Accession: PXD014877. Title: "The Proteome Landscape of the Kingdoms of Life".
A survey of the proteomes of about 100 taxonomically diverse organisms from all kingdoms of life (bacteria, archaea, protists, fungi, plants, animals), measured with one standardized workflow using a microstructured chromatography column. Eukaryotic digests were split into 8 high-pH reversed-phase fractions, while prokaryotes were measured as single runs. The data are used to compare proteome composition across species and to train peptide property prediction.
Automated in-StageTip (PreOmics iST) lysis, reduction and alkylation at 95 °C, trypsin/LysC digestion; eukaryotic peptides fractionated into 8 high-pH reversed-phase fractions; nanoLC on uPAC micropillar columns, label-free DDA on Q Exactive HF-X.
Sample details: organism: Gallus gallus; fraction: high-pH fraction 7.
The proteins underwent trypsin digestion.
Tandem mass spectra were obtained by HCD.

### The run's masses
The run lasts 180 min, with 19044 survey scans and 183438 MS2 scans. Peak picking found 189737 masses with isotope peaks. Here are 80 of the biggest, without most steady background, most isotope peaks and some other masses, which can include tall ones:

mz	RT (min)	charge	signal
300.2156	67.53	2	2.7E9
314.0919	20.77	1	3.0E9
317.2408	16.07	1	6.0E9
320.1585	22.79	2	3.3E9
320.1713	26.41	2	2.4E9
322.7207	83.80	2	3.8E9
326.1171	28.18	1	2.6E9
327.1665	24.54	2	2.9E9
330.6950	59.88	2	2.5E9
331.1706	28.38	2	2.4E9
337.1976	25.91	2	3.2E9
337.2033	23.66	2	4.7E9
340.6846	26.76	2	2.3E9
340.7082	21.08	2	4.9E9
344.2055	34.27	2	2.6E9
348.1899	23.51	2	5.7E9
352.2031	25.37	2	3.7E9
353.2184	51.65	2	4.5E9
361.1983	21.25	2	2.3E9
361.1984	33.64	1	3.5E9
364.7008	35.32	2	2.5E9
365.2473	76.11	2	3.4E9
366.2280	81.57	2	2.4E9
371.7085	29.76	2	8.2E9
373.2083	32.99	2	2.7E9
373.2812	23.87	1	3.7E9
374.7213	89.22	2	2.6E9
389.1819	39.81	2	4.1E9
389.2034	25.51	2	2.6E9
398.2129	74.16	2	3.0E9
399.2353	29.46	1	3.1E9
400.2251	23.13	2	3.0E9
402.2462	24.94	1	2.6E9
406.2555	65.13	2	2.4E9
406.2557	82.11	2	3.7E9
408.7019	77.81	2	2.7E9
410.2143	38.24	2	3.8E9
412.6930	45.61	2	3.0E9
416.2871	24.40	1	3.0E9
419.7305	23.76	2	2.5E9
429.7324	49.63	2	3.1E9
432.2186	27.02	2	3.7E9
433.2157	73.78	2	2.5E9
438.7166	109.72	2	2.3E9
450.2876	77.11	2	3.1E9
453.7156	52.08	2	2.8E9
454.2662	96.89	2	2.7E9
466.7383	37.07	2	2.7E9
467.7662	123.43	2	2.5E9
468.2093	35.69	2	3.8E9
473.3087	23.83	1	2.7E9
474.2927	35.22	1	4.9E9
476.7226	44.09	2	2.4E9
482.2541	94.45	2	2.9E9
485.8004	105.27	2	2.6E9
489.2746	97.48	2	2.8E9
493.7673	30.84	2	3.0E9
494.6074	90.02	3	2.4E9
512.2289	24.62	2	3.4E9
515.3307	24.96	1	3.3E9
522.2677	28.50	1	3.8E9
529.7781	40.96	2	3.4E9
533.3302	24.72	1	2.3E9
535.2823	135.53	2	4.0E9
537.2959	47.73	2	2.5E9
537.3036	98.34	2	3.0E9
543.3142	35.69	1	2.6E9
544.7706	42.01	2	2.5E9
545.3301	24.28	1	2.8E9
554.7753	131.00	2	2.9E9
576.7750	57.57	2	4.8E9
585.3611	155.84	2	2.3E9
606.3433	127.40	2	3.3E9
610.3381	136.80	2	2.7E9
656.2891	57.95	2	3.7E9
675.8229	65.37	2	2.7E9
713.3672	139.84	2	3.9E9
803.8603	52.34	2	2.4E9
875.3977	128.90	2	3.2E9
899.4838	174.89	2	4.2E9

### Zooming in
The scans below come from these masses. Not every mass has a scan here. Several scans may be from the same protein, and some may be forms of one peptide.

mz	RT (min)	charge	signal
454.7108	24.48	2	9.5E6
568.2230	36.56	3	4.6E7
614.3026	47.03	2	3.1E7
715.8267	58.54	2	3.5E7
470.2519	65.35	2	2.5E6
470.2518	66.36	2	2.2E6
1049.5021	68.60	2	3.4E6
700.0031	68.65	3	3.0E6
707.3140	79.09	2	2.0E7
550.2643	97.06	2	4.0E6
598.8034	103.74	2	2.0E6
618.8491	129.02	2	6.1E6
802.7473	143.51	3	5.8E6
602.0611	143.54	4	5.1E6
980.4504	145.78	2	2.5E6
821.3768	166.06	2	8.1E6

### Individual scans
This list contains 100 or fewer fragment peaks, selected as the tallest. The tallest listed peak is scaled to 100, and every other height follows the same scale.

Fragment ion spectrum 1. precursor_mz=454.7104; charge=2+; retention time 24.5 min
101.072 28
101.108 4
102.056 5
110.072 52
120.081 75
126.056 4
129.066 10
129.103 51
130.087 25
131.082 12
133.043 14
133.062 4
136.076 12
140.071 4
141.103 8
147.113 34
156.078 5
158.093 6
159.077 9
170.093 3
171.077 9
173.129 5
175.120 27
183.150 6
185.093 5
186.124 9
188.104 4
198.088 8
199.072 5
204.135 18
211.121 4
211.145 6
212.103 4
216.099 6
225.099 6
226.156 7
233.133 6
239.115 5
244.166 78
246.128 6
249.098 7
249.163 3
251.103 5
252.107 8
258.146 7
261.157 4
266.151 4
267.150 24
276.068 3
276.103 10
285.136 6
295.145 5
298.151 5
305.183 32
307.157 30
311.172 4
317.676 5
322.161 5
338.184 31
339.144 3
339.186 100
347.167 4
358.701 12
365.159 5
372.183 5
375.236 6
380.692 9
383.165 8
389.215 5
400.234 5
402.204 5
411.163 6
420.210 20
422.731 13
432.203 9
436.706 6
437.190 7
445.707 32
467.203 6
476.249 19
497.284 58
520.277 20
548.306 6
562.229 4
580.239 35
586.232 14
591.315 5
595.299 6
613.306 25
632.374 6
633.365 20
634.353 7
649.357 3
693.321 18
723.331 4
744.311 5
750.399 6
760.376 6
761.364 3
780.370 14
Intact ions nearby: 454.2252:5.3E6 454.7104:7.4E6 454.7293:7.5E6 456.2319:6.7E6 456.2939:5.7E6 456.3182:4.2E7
Potential peptides: {"QSLC(+57.02)DTGK": 0.99}
Assignments: 101.07 a1, 101.11 imm. K, 129.10 y1-18, 130.09 y1-17, 133.04 imm. C(cam), 147.11 y1, 186.12 y2-18, 188.10 a2, 198.09 b2-18, 199.07 b2-17, 204.14 y2, 216.10 b2, 305.18 y3, 311.17 b3-18, 347.17 y6(2+), 402.20 y4-18, 420.21 y4, 445.71 precursor-18(2+), 562.23 y5-18, 580.24 y5, 586.23 b5-18, 693.32 y6

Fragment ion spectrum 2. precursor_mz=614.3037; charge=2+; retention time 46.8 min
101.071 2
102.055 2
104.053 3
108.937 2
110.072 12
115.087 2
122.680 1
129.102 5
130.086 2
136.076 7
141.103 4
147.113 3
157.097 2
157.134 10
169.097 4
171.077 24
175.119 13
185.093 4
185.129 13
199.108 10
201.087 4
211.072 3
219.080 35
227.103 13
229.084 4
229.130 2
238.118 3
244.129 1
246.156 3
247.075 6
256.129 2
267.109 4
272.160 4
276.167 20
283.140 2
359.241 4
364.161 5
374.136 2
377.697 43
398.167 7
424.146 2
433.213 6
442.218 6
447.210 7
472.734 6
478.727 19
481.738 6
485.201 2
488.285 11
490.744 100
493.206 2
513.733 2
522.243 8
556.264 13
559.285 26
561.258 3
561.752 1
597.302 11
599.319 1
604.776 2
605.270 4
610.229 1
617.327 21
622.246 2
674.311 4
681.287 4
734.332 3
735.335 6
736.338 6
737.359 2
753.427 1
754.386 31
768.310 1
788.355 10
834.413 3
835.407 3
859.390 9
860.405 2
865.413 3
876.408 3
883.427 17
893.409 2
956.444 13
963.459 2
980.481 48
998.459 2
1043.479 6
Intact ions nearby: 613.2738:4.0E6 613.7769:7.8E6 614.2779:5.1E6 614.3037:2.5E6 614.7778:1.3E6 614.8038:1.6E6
Potential peptides: {"ALSPANDPADTR": 0.99}
Assignments: 157.13 a2, 175.12 y1, 185.13 b2, 238.12 internal SPA-18, 256.13 internal SPA, 272.16 b3, 276.17 y2, 283.14 internal PAN, 398.17 internal PAND, 478.73 y9(2+), 513.73 y10-17(2+), 522.24 y10(2+), 559.29 y5, 674.31 y6, 788.36 y7, 859.39 y8, 956.44 y9, 1043.48 y10
Likely interfering peptide: DMPEHEEIAR (2+), giving 246.16 y2, 247.08 b2, 359.24 y3, 488.29 y4, 610.23 b5, 617.33 y5, 754.39 y6, 883.43 y7, 980.48 y8

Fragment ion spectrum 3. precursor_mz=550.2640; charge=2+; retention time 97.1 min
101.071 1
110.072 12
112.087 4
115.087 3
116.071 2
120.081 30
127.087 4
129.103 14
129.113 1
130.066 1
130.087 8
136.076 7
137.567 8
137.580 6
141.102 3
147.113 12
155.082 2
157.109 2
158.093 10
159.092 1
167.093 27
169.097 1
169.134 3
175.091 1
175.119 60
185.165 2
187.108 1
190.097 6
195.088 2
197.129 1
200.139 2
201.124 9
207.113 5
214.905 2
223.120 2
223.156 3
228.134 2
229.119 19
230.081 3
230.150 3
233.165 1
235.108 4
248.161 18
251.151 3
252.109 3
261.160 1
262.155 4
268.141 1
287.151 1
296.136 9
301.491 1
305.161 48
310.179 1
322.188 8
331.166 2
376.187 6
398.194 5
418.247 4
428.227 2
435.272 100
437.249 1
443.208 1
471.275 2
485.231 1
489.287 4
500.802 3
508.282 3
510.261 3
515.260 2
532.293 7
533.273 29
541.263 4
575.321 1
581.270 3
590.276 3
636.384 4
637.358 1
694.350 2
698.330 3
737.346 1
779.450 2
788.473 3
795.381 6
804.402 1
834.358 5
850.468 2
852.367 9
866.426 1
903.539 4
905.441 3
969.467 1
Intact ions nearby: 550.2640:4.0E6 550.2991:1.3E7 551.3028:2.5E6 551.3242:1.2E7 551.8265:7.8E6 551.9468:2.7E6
Potential peptides: {"H(+57.02)TFFFDTK": 0.70, "(+57.02)-HTFFFDTK": 0.15}
Assignments for the leading candidate: 110.07 imm. H, 120.08 imm. F, 129.10 y1-18, 130.09 y1-17, 147.11 y1, 167.09 a1, 230.15 y2-18, 248.16 y2, 268.14 a2, 296.14 b2, 443.21 b3, 510.26 y4, 541.26 precursor-18(2+), 590.28 b4, 737.35 b5, 804.40 y6, 834.36 b6-18, 852.37 b6, 905.44 y7

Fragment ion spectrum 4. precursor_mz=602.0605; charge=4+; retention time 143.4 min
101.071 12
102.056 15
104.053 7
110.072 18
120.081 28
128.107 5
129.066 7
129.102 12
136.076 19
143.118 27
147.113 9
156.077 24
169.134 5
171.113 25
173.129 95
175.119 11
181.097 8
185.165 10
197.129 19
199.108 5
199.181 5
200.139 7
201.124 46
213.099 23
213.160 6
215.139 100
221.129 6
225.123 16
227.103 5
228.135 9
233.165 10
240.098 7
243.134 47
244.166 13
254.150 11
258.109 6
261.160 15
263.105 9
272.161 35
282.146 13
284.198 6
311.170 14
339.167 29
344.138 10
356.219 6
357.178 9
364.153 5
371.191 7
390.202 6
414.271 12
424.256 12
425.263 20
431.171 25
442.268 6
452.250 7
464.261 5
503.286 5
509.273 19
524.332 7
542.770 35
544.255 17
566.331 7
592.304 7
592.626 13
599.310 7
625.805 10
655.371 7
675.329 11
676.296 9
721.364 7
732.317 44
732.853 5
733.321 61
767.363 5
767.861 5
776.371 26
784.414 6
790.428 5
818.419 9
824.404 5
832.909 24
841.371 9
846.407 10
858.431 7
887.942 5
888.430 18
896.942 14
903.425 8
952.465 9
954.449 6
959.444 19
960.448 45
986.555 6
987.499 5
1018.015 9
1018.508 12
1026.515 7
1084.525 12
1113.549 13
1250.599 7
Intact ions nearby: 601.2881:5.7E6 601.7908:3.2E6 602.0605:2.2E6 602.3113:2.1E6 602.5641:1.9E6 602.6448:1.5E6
Potential peptides: {"SIAVLEQLSDVHSGGQEMVIHR": 0.99}
Assignments: 101.07 imm. Q, 102.06 imm. E, 104.05 imm. M, 110.07 imm. H, 173.13 a2, 175.12 y1, 201.12 b2, 244.17 a3, 254.15 b3-18, 272.16 b3, 284.20 internal IAV, 371.19 internal LEQ, 425.26 y3, 524.33 y4, 625.81 y11(2+), 655.37 y5, 732.85 y13(2+), 767.36 y14-18(2+), 767.86 y14-17(2+), 776.37 y14(2+), 784.41 y6, 824.40 y15-17(2+), 832.91 y15(2+), 887.94 y16-18(2+), 888.43 y16-17(2+), 896.94 y16(2+), 952.47 y8-17, 1018.02 y18(2+), 1018.51 y18(2+) isotope, 1026.52 y9, 1113.55 y10, 1250.60 y11

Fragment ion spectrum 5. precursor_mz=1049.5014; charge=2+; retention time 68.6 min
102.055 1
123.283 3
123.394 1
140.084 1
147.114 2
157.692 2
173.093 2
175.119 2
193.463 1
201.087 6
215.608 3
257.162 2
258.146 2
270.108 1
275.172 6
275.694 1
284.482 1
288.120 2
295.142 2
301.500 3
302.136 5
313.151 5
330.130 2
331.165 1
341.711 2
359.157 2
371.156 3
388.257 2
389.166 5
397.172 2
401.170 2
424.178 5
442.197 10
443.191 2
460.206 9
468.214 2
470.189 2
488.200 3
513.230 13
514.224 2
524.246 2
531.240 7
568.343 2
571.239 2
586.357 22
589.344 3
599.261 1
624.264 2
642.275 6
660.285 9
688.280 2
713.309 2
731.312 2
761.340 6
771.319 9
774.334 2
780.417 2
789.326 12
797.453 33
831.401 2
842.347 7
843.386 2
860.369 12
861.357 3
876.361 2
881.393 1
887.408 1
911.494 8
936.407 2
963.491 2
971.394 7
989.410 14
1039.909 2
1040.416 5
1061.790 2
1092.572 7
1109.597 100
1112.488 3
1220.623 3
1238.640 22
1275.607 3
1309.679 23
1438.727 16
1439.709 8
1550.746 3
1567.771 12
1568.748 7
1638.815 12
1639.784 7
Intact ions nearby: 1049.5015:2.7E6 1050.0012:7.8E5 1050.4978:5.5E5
Potential peptides: {"TAESAAEEAEPTNPNPTLQK": 0.99}
Assignments: 102.06 imm. E, 147.11 y1, 173.09 b2, 201.09 internal AE, 257.16 y2-18, 258.15 y2-17, 270.11 internal AES-18, 275.17 y2, 288.12 internal AES, 295.14 internal PTN-18, 302.14 b3, 313.15 internal PTN, 330.13 internal AEE, 359.16 internal AESA, 371.16 b4-18, 388.26 y3, 389.17 b4, 401.17 internal AAEE, 442.20 b5-18, 460.21 b5, 513.23 b6-18, 524.25 internal PTNPN, 531.24 b6, 568.34 y5-18, 586.36 y5, 642.28 b7-18, 660.29 b7, 771.32 b8-18, 789.33 b8, 797.45 y7, 842.35 b9-18, 860.37 b9, 911.49 y8, 971.39 b10-18, 989.41 b10, 1092.57 y10-17, 1109.60 y10, 1220.62 y11-18, 1238.64 y11, 1309.68 y12, 1438.73 y13, 1550.75 y14-17, 1567.77 y14, 1638.82 y15

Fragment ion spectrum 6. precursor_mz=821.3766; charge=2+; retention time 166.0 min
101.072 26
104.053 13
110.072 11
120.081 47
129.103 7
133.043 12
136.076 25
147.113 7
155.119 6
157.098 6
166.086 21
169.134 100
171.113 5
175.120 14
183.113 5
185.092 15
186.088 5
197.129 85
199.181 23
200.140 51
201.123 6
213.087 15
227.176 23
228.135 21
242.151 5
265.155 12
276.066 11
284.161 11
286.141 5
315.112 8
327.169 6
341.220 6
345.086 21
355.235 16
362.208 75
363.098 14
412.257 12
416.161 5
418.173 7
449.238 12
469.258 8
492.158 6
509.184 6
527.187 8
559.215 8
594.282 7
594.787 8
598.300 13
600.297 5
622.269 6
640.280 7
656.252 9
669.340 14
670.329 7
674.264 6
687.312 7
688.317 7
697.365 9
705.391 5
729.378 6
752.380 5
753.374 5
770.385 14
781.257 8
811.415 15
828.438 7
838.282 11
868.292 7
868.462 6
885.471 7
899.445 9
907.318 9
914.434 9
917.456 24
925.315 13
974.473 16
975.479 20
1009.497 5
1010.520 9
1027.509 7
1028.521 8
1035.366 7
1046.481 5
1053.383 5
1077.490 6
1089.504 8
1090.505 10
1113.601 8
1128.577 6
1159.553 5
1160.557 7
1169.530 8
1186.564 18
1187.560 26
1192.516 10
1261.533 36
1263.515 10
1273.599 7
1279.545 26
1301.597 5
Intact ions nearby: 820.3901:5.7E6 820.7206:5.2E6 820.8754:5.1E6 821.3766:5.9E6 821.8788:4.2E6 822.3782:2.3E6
Potential peptides: {"LLQGPC(+57.02)TFC(+57.02)DSPVF selected as M+1": 0.99}
Assignments: 101.07 imm. Q, 120.08 imm. F, 133.04 imm. C(cam), 166.09 y1, 199.18 a2, 227.18 b2, 265.16 y2, 284.16 internal SPV, 315.11 internal GPC(+57.02), 345.09 internal C(+57.02)DS-18, 355.24 b3, 362.21 y3, 363.10 internal C(+57.02)DS, 412.26 b4, 416.16 internal GPC(+57.02)T, 449.24 y4, 669.34 b6, 752.38 b7-18, 770.39 b7, 899.45 b8-18, 917.46 b8, 1077.49 b9, 1192.52 b10, 1261.53 b11-18, 1279.55 b11

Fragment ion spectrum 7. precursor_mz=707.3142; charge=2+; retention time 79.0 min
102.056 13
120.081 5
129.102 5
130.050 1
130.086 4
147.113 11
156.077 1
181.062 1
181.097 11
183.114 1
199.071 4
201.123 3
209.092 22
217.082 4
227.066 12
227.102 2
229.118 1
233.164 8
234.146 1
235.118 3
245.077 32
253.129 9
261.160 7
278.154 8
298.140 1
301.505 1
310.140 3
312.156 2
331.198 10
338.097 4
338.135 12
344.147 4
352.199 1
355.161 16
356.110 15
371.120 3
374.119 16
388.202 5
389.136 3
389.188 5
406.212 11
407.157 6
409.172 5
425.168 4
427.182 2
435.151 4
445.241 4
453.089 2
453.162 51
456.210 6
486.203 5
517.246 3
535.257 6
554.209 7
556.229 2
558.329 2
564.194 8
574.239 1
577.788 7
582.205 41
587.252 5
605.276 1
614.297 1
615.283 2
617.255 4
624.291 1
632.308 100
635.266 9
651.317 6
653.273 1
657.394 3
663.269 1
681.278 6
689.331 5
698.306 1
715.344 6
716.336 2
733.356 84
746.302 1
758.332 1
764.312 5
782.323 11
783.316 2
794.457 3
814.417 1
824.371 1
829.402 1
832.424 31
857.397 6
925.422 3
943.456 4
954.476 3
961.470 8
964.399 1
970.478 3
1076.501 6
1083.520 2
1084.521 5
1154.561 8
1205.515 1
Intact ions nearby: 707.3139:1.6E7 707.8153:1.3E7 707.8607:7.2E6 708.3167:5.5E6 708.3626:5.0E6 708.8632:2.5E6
Potential peptides: {"(-17.03)-QPEDEVTPEQMK": 0.99}
Assignments: 102.06 imm. E, 129.10 y1-18, 130.09 y1-17, 147.11 y1, 181.10 a2, 183.11 internal VT-18, 201.12 internal VT, 209.09 b2, 217.08 internal ED-28, 227.07 internal ED-18, 227.10 internal PE, 229.12 internal EV, 245.08 internal ED, 278.15 y2, 310.14 a3, 338.14 b3, 344.15 internal DEV, 355.16 internal PEQ, 356.11 internal EDE-18, 374.12 internal EDE, 388.20 y3-18, 389.19 y3-17, 406.21 y3, 425.17 a4, 435.15 b4-18, 453.16 b4, 456.21 internal TPEQ, 486.20 internal PEQM, 517.25 y4-18, 535.26 y4, 554.21 a5, 564.19 b5-18, 582.21 b5, 614.30 y5-18, 615.28 y5-17, 632.31 y5, 663.27 b6-18, 681.28 b6, 698.31 precursor-18(2+), 715.34 y6-18, 716.34 y6-17, 733.36 y6, 764.31 b7-18, 782.32 b7, 814.42 y7-18, 832.42 y7, 943.46 y8-18, 961.47 y8, 1076.50 y9
Likely interfering peptide: LFAEC(+57.02)HVINPSK (2+), giving 234.15 y2, 261.16 b2, 331.20 y3, 445.24 y4, 558.33 y5, 657.39 y6, 758.33 b6, 794.46 y7, 857.40 b7, 970.48 b8, 1083.52 y9, 1084.52 b9, 1154.56 y10

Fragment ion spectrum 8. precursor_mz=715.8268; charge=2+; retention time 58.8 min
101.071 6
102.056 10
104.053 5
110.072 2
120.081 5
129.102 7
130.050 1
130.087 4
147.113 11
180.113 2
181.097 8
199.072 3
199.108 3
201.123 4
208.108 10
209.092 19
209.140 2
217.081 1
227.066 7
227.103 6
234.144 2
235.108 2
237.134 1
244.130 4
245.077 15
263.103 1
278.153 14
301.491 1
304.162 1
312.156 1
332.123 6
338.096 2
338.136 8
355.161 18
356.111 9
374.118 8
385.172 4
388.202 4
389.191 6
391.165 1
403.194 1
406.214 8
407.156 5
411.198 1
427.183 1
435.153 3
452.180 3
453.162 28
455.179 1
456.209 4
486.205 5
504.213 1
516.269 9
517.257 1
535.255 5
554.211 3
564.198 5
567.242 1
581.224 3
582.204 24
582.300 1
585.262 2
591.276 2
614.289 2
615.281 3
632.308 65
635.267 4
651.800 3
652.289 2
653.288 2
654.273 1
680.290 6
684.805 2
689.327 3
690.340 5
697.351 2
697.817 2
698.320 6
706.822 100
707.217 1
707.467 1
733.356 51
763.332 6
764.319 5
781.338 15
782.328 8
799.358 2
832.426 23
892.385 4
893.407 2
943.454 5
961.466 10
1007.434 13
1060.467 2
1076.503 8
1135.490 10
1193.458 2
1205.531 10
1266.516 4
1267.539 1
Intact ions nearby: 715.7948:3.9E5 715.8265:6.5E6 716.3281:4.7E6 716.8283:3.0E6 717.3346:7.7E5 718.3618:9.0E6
Against scan 7, this peptide measures about 17.03 Da heavier. Shared peaks include that scan's y2, y3, y4, y5, y6, y7, y8 and y9. Moved by the same mass: scan 7's b3 to 355.16.
Potential peptides: {"QPEDEVTPEQMK": 0.99}
Assignments: 101.07 a1, 102.06 imm. E, 104.05 imm. M, 129.10 y1-18, 130.09 y1-17, 147.11 y1, 181.10 internal TP-18, 199.11 internal TP, 201.12 internal VT, 208.11 b2-18, 209.09 b2-17, 217.08 internal ED-28, 227.07 internal ED-18, 227.10 internal PE, 245.08 internal ED, 278.15 y2, 338.14 b3-17, 355.16 b3, 356.11 internal EDE-18, 374.12 internal EDE, 388.20 y3-18, 389.19 y3-17, 406.21 y3, 452.18 b4-18, 453.16 b4-17, 456.21 internal TPEQ, 486.21 internal PEQM, 535.26 y4, 581.22 b5-18, 582.20 b5-17, 615.28 y5-17, 632.31 y5, 651.80 y11(2+), 680.29 b6-18, 706.82 precursor-18(2+), 733.36 y6, 781.34 b7-18, 782.33 b7-17, 832.43 y7, 943.45 y8-18, 961.47 y8, 1007.43 b9-18, 1076.50 y9, 1135.49 b10-18, 1205.53 y10

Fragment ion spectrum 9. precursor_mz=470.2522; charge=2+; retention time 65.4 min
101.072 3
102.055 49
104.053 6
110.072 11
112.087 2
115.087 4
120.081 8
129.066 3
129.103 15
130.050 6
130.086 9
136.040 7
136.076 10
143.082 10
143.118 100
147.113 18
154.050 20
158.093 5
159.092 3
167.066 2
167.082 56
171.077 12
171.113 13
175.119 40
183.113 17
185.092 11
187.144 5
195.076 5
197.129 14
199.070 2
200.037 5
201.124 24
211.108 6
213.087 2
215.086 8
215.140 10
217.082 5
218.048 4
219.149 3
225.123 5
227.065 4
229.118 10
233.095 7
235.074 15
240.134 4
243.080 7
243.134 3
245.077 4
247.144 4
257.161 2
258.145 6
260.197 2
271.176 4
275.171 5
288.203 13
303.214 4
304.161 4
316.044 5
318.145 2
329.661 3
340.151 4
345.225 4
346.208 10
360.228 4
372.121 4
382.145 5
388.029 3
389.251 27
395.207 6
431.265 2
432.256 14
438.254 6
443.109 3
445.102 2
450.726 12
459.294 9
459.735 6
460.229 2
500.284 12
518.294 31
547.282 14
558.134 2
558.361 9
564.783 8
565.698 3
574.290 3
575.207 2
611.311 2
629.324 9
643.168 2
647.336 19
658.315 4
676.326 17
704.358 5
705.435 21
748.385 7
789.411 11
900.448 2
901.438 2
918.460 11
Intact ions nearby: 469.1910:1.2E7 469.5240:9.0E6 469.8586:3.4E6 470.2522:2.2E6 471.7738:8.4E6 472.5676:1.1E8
Potential peptides: {"SM(+15.99)FVIAQK": 0.90}
Assignments: 101.07 imm. Q, 104.05 imm. M, 120.08 imm. F, 129.10 y1-18, 130.09 y1-17, 147.11 y1, 171.08 b2-64, 235.07 b2, 257.16 y2-18, 258.15 y2-17, 271.18 y5-17(2+), 275.17 y2, 318.15 b3-64, 346.21 y3, 382.15 b3, 438.25 precursor-64(2+), 459.29 y4, 558.36 y5, 705.44 y6
Likely interfering peptide: EMEVELEDERK (3+), giving 303.21 y2, 432.26 y3, 547.28 y4, 676.33 y5, 789.41 y6

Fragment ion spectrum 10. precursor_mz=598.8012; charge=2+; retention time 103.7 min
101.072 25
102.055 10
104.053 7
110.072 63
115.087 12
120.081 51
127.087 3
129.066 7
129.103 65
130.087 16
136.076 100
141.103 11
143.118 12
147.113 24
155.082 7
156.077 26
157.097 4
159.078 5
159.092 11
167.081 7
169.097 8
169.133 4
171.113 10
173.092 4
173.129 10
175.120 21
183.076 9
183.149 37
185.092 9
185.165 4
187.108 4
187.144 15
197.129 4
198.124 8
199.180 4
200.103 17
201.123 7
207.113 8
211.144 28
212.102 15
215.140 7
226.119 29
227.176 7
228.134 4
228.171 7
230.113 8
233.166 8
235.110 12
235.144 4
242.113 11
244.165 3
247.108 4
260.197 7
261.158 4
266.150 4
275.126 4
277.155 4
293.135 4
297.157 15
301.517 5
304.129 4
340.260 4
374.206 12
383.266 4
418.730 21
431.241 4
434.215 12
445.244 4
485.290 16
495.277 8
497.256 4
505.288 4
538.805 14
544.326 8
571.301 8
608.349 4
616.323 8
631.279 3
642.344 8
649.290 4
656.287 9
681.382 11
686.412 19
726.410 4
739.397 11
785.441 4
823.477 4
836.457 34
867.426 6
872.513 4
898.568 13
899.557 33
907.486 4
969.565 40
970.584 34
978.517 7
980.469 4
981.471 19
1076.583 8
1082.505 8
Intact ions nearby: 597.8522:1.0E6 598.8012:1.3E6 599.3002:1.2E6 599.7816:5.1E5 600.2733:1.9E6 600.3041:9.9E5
Potential peptides: unassigned

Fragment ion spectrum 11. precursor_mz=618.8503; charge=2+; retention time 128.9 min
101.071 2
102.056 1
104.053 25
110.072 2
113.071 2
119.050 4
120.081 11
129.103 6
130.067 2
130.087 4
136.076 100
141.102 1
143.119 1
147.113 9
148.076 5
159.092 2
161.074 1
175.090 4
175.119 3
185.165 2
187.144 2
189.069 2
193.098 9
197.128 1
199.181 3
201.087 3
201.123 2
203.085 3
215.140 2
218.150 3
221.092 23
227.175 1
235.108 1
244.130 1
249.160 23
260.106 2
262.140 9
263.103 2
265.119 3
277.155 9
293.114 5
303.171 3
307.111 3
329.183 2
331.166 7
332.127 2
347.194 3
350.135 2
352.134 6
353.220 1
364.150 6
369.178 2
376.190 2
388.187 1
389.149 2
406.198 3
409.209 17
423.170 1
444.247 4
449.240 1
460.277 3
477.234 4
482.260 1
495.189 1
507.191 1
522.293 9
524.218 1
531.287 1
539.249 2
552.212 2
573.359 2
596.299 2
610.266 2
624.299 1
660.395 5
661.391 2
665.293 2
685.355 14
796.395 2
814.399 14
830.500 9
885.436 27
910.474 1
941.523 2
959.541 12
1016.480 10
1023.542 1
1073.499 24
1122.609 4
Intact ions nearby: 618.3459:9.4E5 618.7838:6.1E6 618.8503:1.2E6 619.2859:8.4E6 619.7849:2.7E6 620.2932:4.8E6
Potential peptides: {"IYEGLSLIEAK selected as M+1": 0.99}
Assignments: 102.06 imm. E, 129.10 y1-18, 130.09 y1-17, 136.08 imm. Y, 147.11 y1, 201.12 y2-17, 218.15 y2, 249.16 a2, 277.16 b2, 329.18 y3-18, 332.13 internal YEG-18, 347.19 y3, 350.14 internal YEG, 388.19 b3-18, 406.20 b3, 460.28 y4, 573.36 y5, 660.40 y6, 830.50 y8, 959.54 y9, 1122.61 y10

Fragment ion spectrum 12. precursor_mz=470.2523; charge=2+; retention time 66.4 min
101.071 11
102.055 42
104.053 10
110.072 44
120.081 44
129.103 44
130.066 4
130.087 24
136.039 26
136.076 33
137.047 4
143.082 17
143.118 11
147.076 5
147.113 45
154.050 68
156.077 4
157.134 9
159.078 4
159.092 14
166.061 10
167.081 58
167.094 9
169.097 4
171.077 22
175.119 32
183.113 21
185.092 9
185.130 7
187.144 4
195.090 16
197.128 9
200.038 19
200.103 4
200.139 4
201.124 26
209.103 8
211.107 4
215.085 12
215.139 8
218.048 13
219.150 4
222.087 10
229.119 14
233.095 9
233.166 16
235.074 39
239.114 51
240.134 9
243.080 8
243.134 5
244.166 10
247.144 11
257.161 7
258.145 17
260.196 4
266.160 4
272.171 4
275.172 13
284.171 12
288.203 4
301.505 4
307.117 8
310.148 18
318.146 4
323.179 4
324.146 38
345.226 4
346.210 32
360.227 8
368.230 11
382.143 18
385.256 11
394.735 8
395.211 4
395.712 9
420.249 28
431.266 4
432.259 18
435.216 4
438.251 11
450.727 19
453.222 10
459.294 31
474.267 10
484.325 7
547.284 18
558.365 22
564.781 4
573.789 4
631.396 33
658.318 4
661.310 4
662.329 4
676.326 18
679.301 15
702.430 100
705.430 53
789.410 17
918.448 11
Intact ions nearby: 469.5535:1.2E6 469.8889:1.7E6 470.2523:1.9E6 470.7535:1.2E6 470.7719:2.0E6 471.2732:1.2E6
The same precursor as scan 9. Shared peaks include that scan's b2, b3, y1, y2, y3, y4, y5 and y6.
Potential peptides: {"SM(+15.99)FVIAQK": 0.99}
Assignments: 101.07 imm. Q, 104.05 imm. M, 120.08 imm. F, 129.10 y1-18, 130.09 y1-17, 147.11 y1, 171.08 b2-64, 235.07 b2, 257.16 y2-18, 258.15 y2-17, 275.17 y2, 318.15 b3-64, 346.21 y3, 360.23 internal FVI, 382.14 b3, 431.27 internal FVIA, 438.25 precursor-64(2+), 459.29 y4, 558.37 y5, 705.43 y6

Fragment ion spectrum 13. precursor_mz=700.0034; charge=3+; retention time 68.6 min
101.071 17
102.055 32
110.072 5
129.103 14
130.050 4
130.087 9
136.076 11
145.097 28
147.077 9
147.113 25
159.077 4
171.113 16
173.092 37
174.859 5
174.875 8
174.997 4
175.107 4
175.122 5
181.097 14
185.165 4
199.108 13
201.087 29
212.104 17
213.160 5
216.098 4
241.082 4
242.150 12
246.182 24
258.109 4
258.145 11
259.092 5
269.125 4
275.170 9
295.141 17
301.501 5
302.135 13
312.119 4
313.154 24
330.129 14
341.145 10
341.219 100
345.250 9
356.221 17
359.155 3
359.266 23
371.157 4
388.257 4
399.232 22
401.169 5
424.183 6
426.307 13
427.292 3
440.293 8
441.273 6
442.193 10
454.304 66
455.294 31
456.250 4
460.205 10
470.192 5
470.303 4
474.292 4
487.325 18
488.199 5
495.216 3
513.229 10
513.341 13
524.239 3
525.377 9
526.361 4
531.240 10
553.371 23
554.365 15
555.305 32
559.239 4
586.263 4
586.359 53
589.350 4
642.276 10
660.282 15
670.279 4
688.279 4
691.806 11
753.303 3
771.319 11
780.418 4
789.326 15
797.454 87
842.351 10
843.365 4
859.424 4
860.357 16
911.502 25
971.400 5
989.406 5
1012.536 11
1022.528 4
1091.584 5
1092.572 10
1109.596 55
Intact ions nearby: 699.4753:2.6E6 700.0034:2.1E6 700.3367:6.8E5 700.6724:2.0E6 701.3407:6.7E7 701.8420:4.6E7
Same neutral mass as scan 5, at another charge and at about the same time. Shared peaks include scan 5's b10, y1, y2, y3, y5, y7, y8 and y10.
Potential peptides: {"TAESAAEEAEPTNPNPTLQK": 0.99}
Assignments: 101.07 imm. Q, 102.06 imm. E, 129.10 y1-18, 130.09 y1-17, 145.10 a2, 147.11 y1, 159.08 internal SA, 171.11 internal PT-28, 173.09 b2, 181.10 internal PT-18, 199.11 internal PT, 201.09 internal AE, 212.10 internal NP, 216.10 internal TN, 241.08 internal EE-18, 242.15 internal LQ, 258.15 y2-17, 259.09 internal EE, 275.17 y2, 302.14 b3, 312.12 internal AEE-18, 330.13 internal AEE, 359.16 internal AESA, 371.16 b4-18, 388.26 y3, 399.23 y7(2+), 401.17 internal AAEE, 442.19 b5-18, 456.25 y8(2+), 460.21 b5, 513.23 b6-18, 531.24 b6, 555.31 y10(2+), 586.36 y5, 642.28 b7-18, 660.28 b7, 771.32 b8-18, 780.42 y7-17, 789.33 b8, 797.45 y7, 842.35 b9-18, 860.36 b9, 911.50 y8, 971.40 b10-18, 989.41 b10, 1012.54 y9, 1091.58 y10-18, 1092.57 y10-17, 1109.60 y10

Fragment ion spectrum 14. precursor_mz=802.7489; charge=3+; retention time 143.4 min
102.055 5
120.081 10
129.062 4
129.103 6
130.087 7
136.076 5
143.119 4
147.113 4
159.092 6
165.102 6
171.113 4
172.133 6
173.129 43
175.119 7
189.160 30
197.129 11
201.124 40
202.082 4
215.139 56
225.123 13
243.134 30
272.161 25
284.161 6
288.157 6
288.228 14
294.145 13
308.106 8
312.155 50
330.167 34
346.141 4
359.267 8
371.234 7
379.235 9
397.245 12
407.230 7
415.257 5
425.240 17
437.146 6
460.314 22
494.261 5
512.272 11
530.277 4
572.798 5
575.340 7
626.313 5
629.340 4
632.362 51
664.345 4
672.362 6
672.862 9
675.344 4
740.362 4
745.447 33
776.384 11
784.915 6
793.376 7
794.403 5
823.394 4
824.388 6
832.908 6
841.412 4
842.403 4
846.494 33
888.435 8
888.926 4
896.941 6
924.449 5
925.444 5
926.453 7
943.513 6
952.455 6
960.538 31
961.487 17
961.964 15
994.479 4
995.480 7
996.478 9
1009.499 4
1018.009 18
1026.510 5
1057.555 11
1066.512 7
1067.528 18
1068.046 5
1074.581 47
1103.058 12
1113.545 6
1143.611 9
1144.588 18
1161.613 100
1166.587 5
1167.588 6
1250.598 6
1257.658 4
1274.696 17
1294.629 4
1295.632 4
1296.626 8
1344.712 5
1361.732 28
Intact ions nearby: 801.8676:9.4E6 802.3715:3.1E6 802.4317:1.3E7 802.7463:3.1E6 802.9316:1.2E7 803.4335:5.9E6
Potential peptides: {"SIAVLEQLSDVHSGGQEMVIHR selected as M+1": 0.99}
Assignments: 102.06 imm. E, 173.13 a2, 175.12 y1, 201.12 b2, 202.08 internal SGG, 272.16 b3, 371.23 b4, 675.34 y12(2+), 776.38 y14(2+), 824.39 y15-17(2+), 832.91 y15(2+), 888.44 y16-17(2+), 896.94 y16(2+), 952.46 y8-17, 1009.50 y9-17, 1018.01 y18(2+), 1026.51 y9, 1067.53 y19(2+), 1103.06 y20(2+), 1113.55 y10, 1250.60 y11, 1274.70 b12-18, 1361.73 b13-18

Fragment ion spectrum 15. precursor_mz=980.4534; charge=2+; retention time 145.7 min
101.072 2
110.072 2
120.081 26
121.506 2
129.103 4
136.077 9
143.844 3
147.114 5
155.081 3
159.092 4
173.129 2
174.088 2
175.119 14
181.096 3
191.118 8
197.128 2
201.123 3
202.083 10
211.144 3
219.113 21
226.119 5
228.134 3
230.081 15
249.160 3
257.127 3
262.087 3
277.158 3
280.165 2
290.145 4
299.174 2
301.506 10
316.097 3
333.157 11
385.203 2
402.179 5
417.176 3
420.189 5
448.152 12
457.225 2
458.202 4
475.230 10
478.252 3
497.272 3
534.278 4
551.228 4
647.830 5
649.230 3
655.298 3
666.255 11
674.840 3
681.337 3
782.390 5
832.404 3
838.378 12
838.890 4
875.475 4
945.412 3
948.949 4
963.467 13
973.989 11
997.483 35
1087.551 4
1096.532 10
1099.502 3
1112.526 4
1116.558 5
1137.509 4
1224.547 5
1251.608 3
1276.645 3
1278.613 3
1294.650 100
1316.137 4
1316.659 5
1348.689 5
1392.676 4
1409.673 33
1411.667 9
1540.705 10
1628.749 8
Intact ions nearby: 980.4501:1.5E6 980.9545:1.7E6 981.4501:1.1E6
Potential peptides: {"FANSMDPTVSQTFMLDR": 0.99}
Assignments: 101.07 imm. Q, 120.08 imm. F, 173.13 internal TV-28, 174.09 internal NS-28, 175.12 y1, 191.12 a2, 201.12 internal TV, 202.08 internal NS, 219.11 b2, 290.15 y2, 333.16 b3, 402.18 b4-18, 420.19 b4, 448.15 internal NSMD, 534.28 y4, 551.23 b5, 647.83 y11(2+), 649.23 b6-17, 666.26 b6, 681.34 y5, 782.39 y6, 945.41 b9-18, 997.48 y8, 1096.53 y9, 1276.65 y11-18, 1294.65 y11, 1409.67 y12, 1540.71 y13

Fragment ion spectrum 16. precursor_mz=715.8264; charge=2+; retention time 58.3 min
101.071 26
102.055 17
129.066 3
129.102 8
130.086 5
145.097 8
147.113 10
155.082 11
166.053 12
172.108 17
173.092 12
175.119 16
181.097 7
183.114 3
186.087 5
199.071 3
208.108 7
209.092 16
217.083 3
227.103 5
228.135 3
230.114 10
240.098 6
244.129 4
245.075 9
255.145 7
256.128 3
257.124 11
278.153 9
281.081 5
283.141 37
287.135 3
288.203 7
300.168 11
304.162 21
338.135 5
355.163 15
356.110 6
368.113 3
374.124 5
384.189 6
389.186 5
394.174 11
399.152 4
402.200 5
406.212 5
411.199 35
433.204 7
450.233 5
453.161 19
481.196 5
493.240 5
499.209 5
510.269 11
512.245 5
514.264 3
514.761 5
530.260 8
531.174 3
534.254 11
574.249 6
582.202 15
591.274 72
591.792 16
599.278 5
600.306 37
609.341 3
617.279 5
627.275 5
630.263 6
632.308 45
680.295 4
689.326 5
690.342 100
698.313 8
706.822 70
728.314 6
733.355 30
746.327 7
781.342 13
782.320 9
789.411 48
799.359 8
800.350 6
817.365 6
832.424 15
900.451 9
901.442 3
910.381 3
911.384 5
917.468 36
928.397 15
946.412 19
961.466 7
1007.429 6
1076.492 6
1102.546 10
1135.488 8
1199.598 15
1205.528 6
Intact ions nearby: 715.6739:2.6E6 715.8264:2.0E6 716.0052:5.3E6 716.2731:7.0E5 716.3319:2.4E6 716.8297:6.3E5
Same precursor as scan 8. Shared peaks include that scan's y2, y3, y5, y6, y7, y8, y9 and y10.
Potential peptides: {"QPEDEVTPEQMK": 0.99}
Assignments: 101.07 a1, 102.06 imm. E, 129.10 y1-18, 130.09 y1-17, 147.11 y1, 208.11 b2-18, 209.09 b2-17, 278.15 y2, 338.14 b3-17, 355.16 b3, 389.19 y3-17, 406.21 y3, 453.16 b4-17, 582.20 b5-17, 632.31 y5, 680.30 b6-18, 706.82 precursor-18(2+), 733.36 y6, 781.34 b7-18, 782.32 b7-17, 832.42 y7, 961.47 y8, 1007.43 b9-18, 1076.49 y9, 1135.49 b10-18, 1205.53 y10

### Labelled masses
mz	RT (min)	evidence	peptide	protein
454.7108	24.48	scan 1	QSLC(+57.02)DTGK	General transcription factor IIIC subunit 4 (A0A1D5P6B3)
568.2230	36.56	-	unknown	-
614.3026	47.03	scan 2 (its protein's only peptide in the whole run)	ALSPANDPADTR	LRCH3 (rests on one peptide)
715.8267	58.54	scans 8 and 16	QPEDEVTPEQMK	UTP11
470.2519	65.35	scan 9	SM(+15.99)FVIAQK	UTP11
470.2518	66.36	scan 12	SM(+15.99)FVIAQK	UTP11
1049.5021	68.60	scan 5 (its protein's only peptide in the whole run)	TAESAAEEAEPTNPNPTLQK	GRPEL2 (rests on one peptide)
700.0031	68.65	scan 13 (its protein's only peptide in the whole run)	TAESAAEEAEPTNPNPTLQK	GRPEL2 (rests on one peptide)
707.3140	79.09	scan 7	(-17.03)-QPEDEVTPEQMK	UTP11
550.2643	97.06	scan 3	H(+57.02)TFFFDTK (site uncertain)	UTP11
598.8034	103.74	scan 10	unknown	-
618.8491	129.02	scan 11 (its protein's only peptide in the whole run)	IYEGLSLIEAK selected as M+1	GRPEL2 (rests on one peptide)
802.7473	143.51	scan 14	SIAVLEQLSDVHSGGQEMVIHR selected as M+1	General transcription factor IIIC subunit 4 (A0A1D5P6B3)
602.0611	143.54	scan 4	SIAVLEQLSDVHSGGQEMVIHR	General transcription factor IIIC subunit 4 (A0A1D5P6B3)
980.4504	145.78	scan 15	FANSMDPTVSQTFMLDR	General transcription factor IIIC subunit 4 (A0A1D5P6B3)
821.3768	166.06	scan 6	LLQGPC(+57.02)TFC(+57.02)DSPVF selected as M+1	General transcription factor IIIC subunit 4 (A0A1D5P6B3)

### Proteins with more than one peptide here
- Scans 1, 4, 6, 14 and 15: 4 peptides of General transcription factor IIIC subunit 4 (LOC121111906, A0A1D5P6B3). These scans cover residues 78-99, 126-142, 625-632 and 800-813 of its 813 residues.
- Scans 3, 7, 8, 9, 12 and 16: 3 peptides of U3 small nucleolar RNA-associated protein 11 (UTP11, E1BU24). These scans cover residues 84-95, 136-143 and 211-218 of its 253 residues.
- Scans 5, 11 and 13: 2 peptides of GrpE protein homolog 2, mitochondrial (GRPEL2, A0A8V0YJD8). These scans cover residues 140-170 of its 239 residues.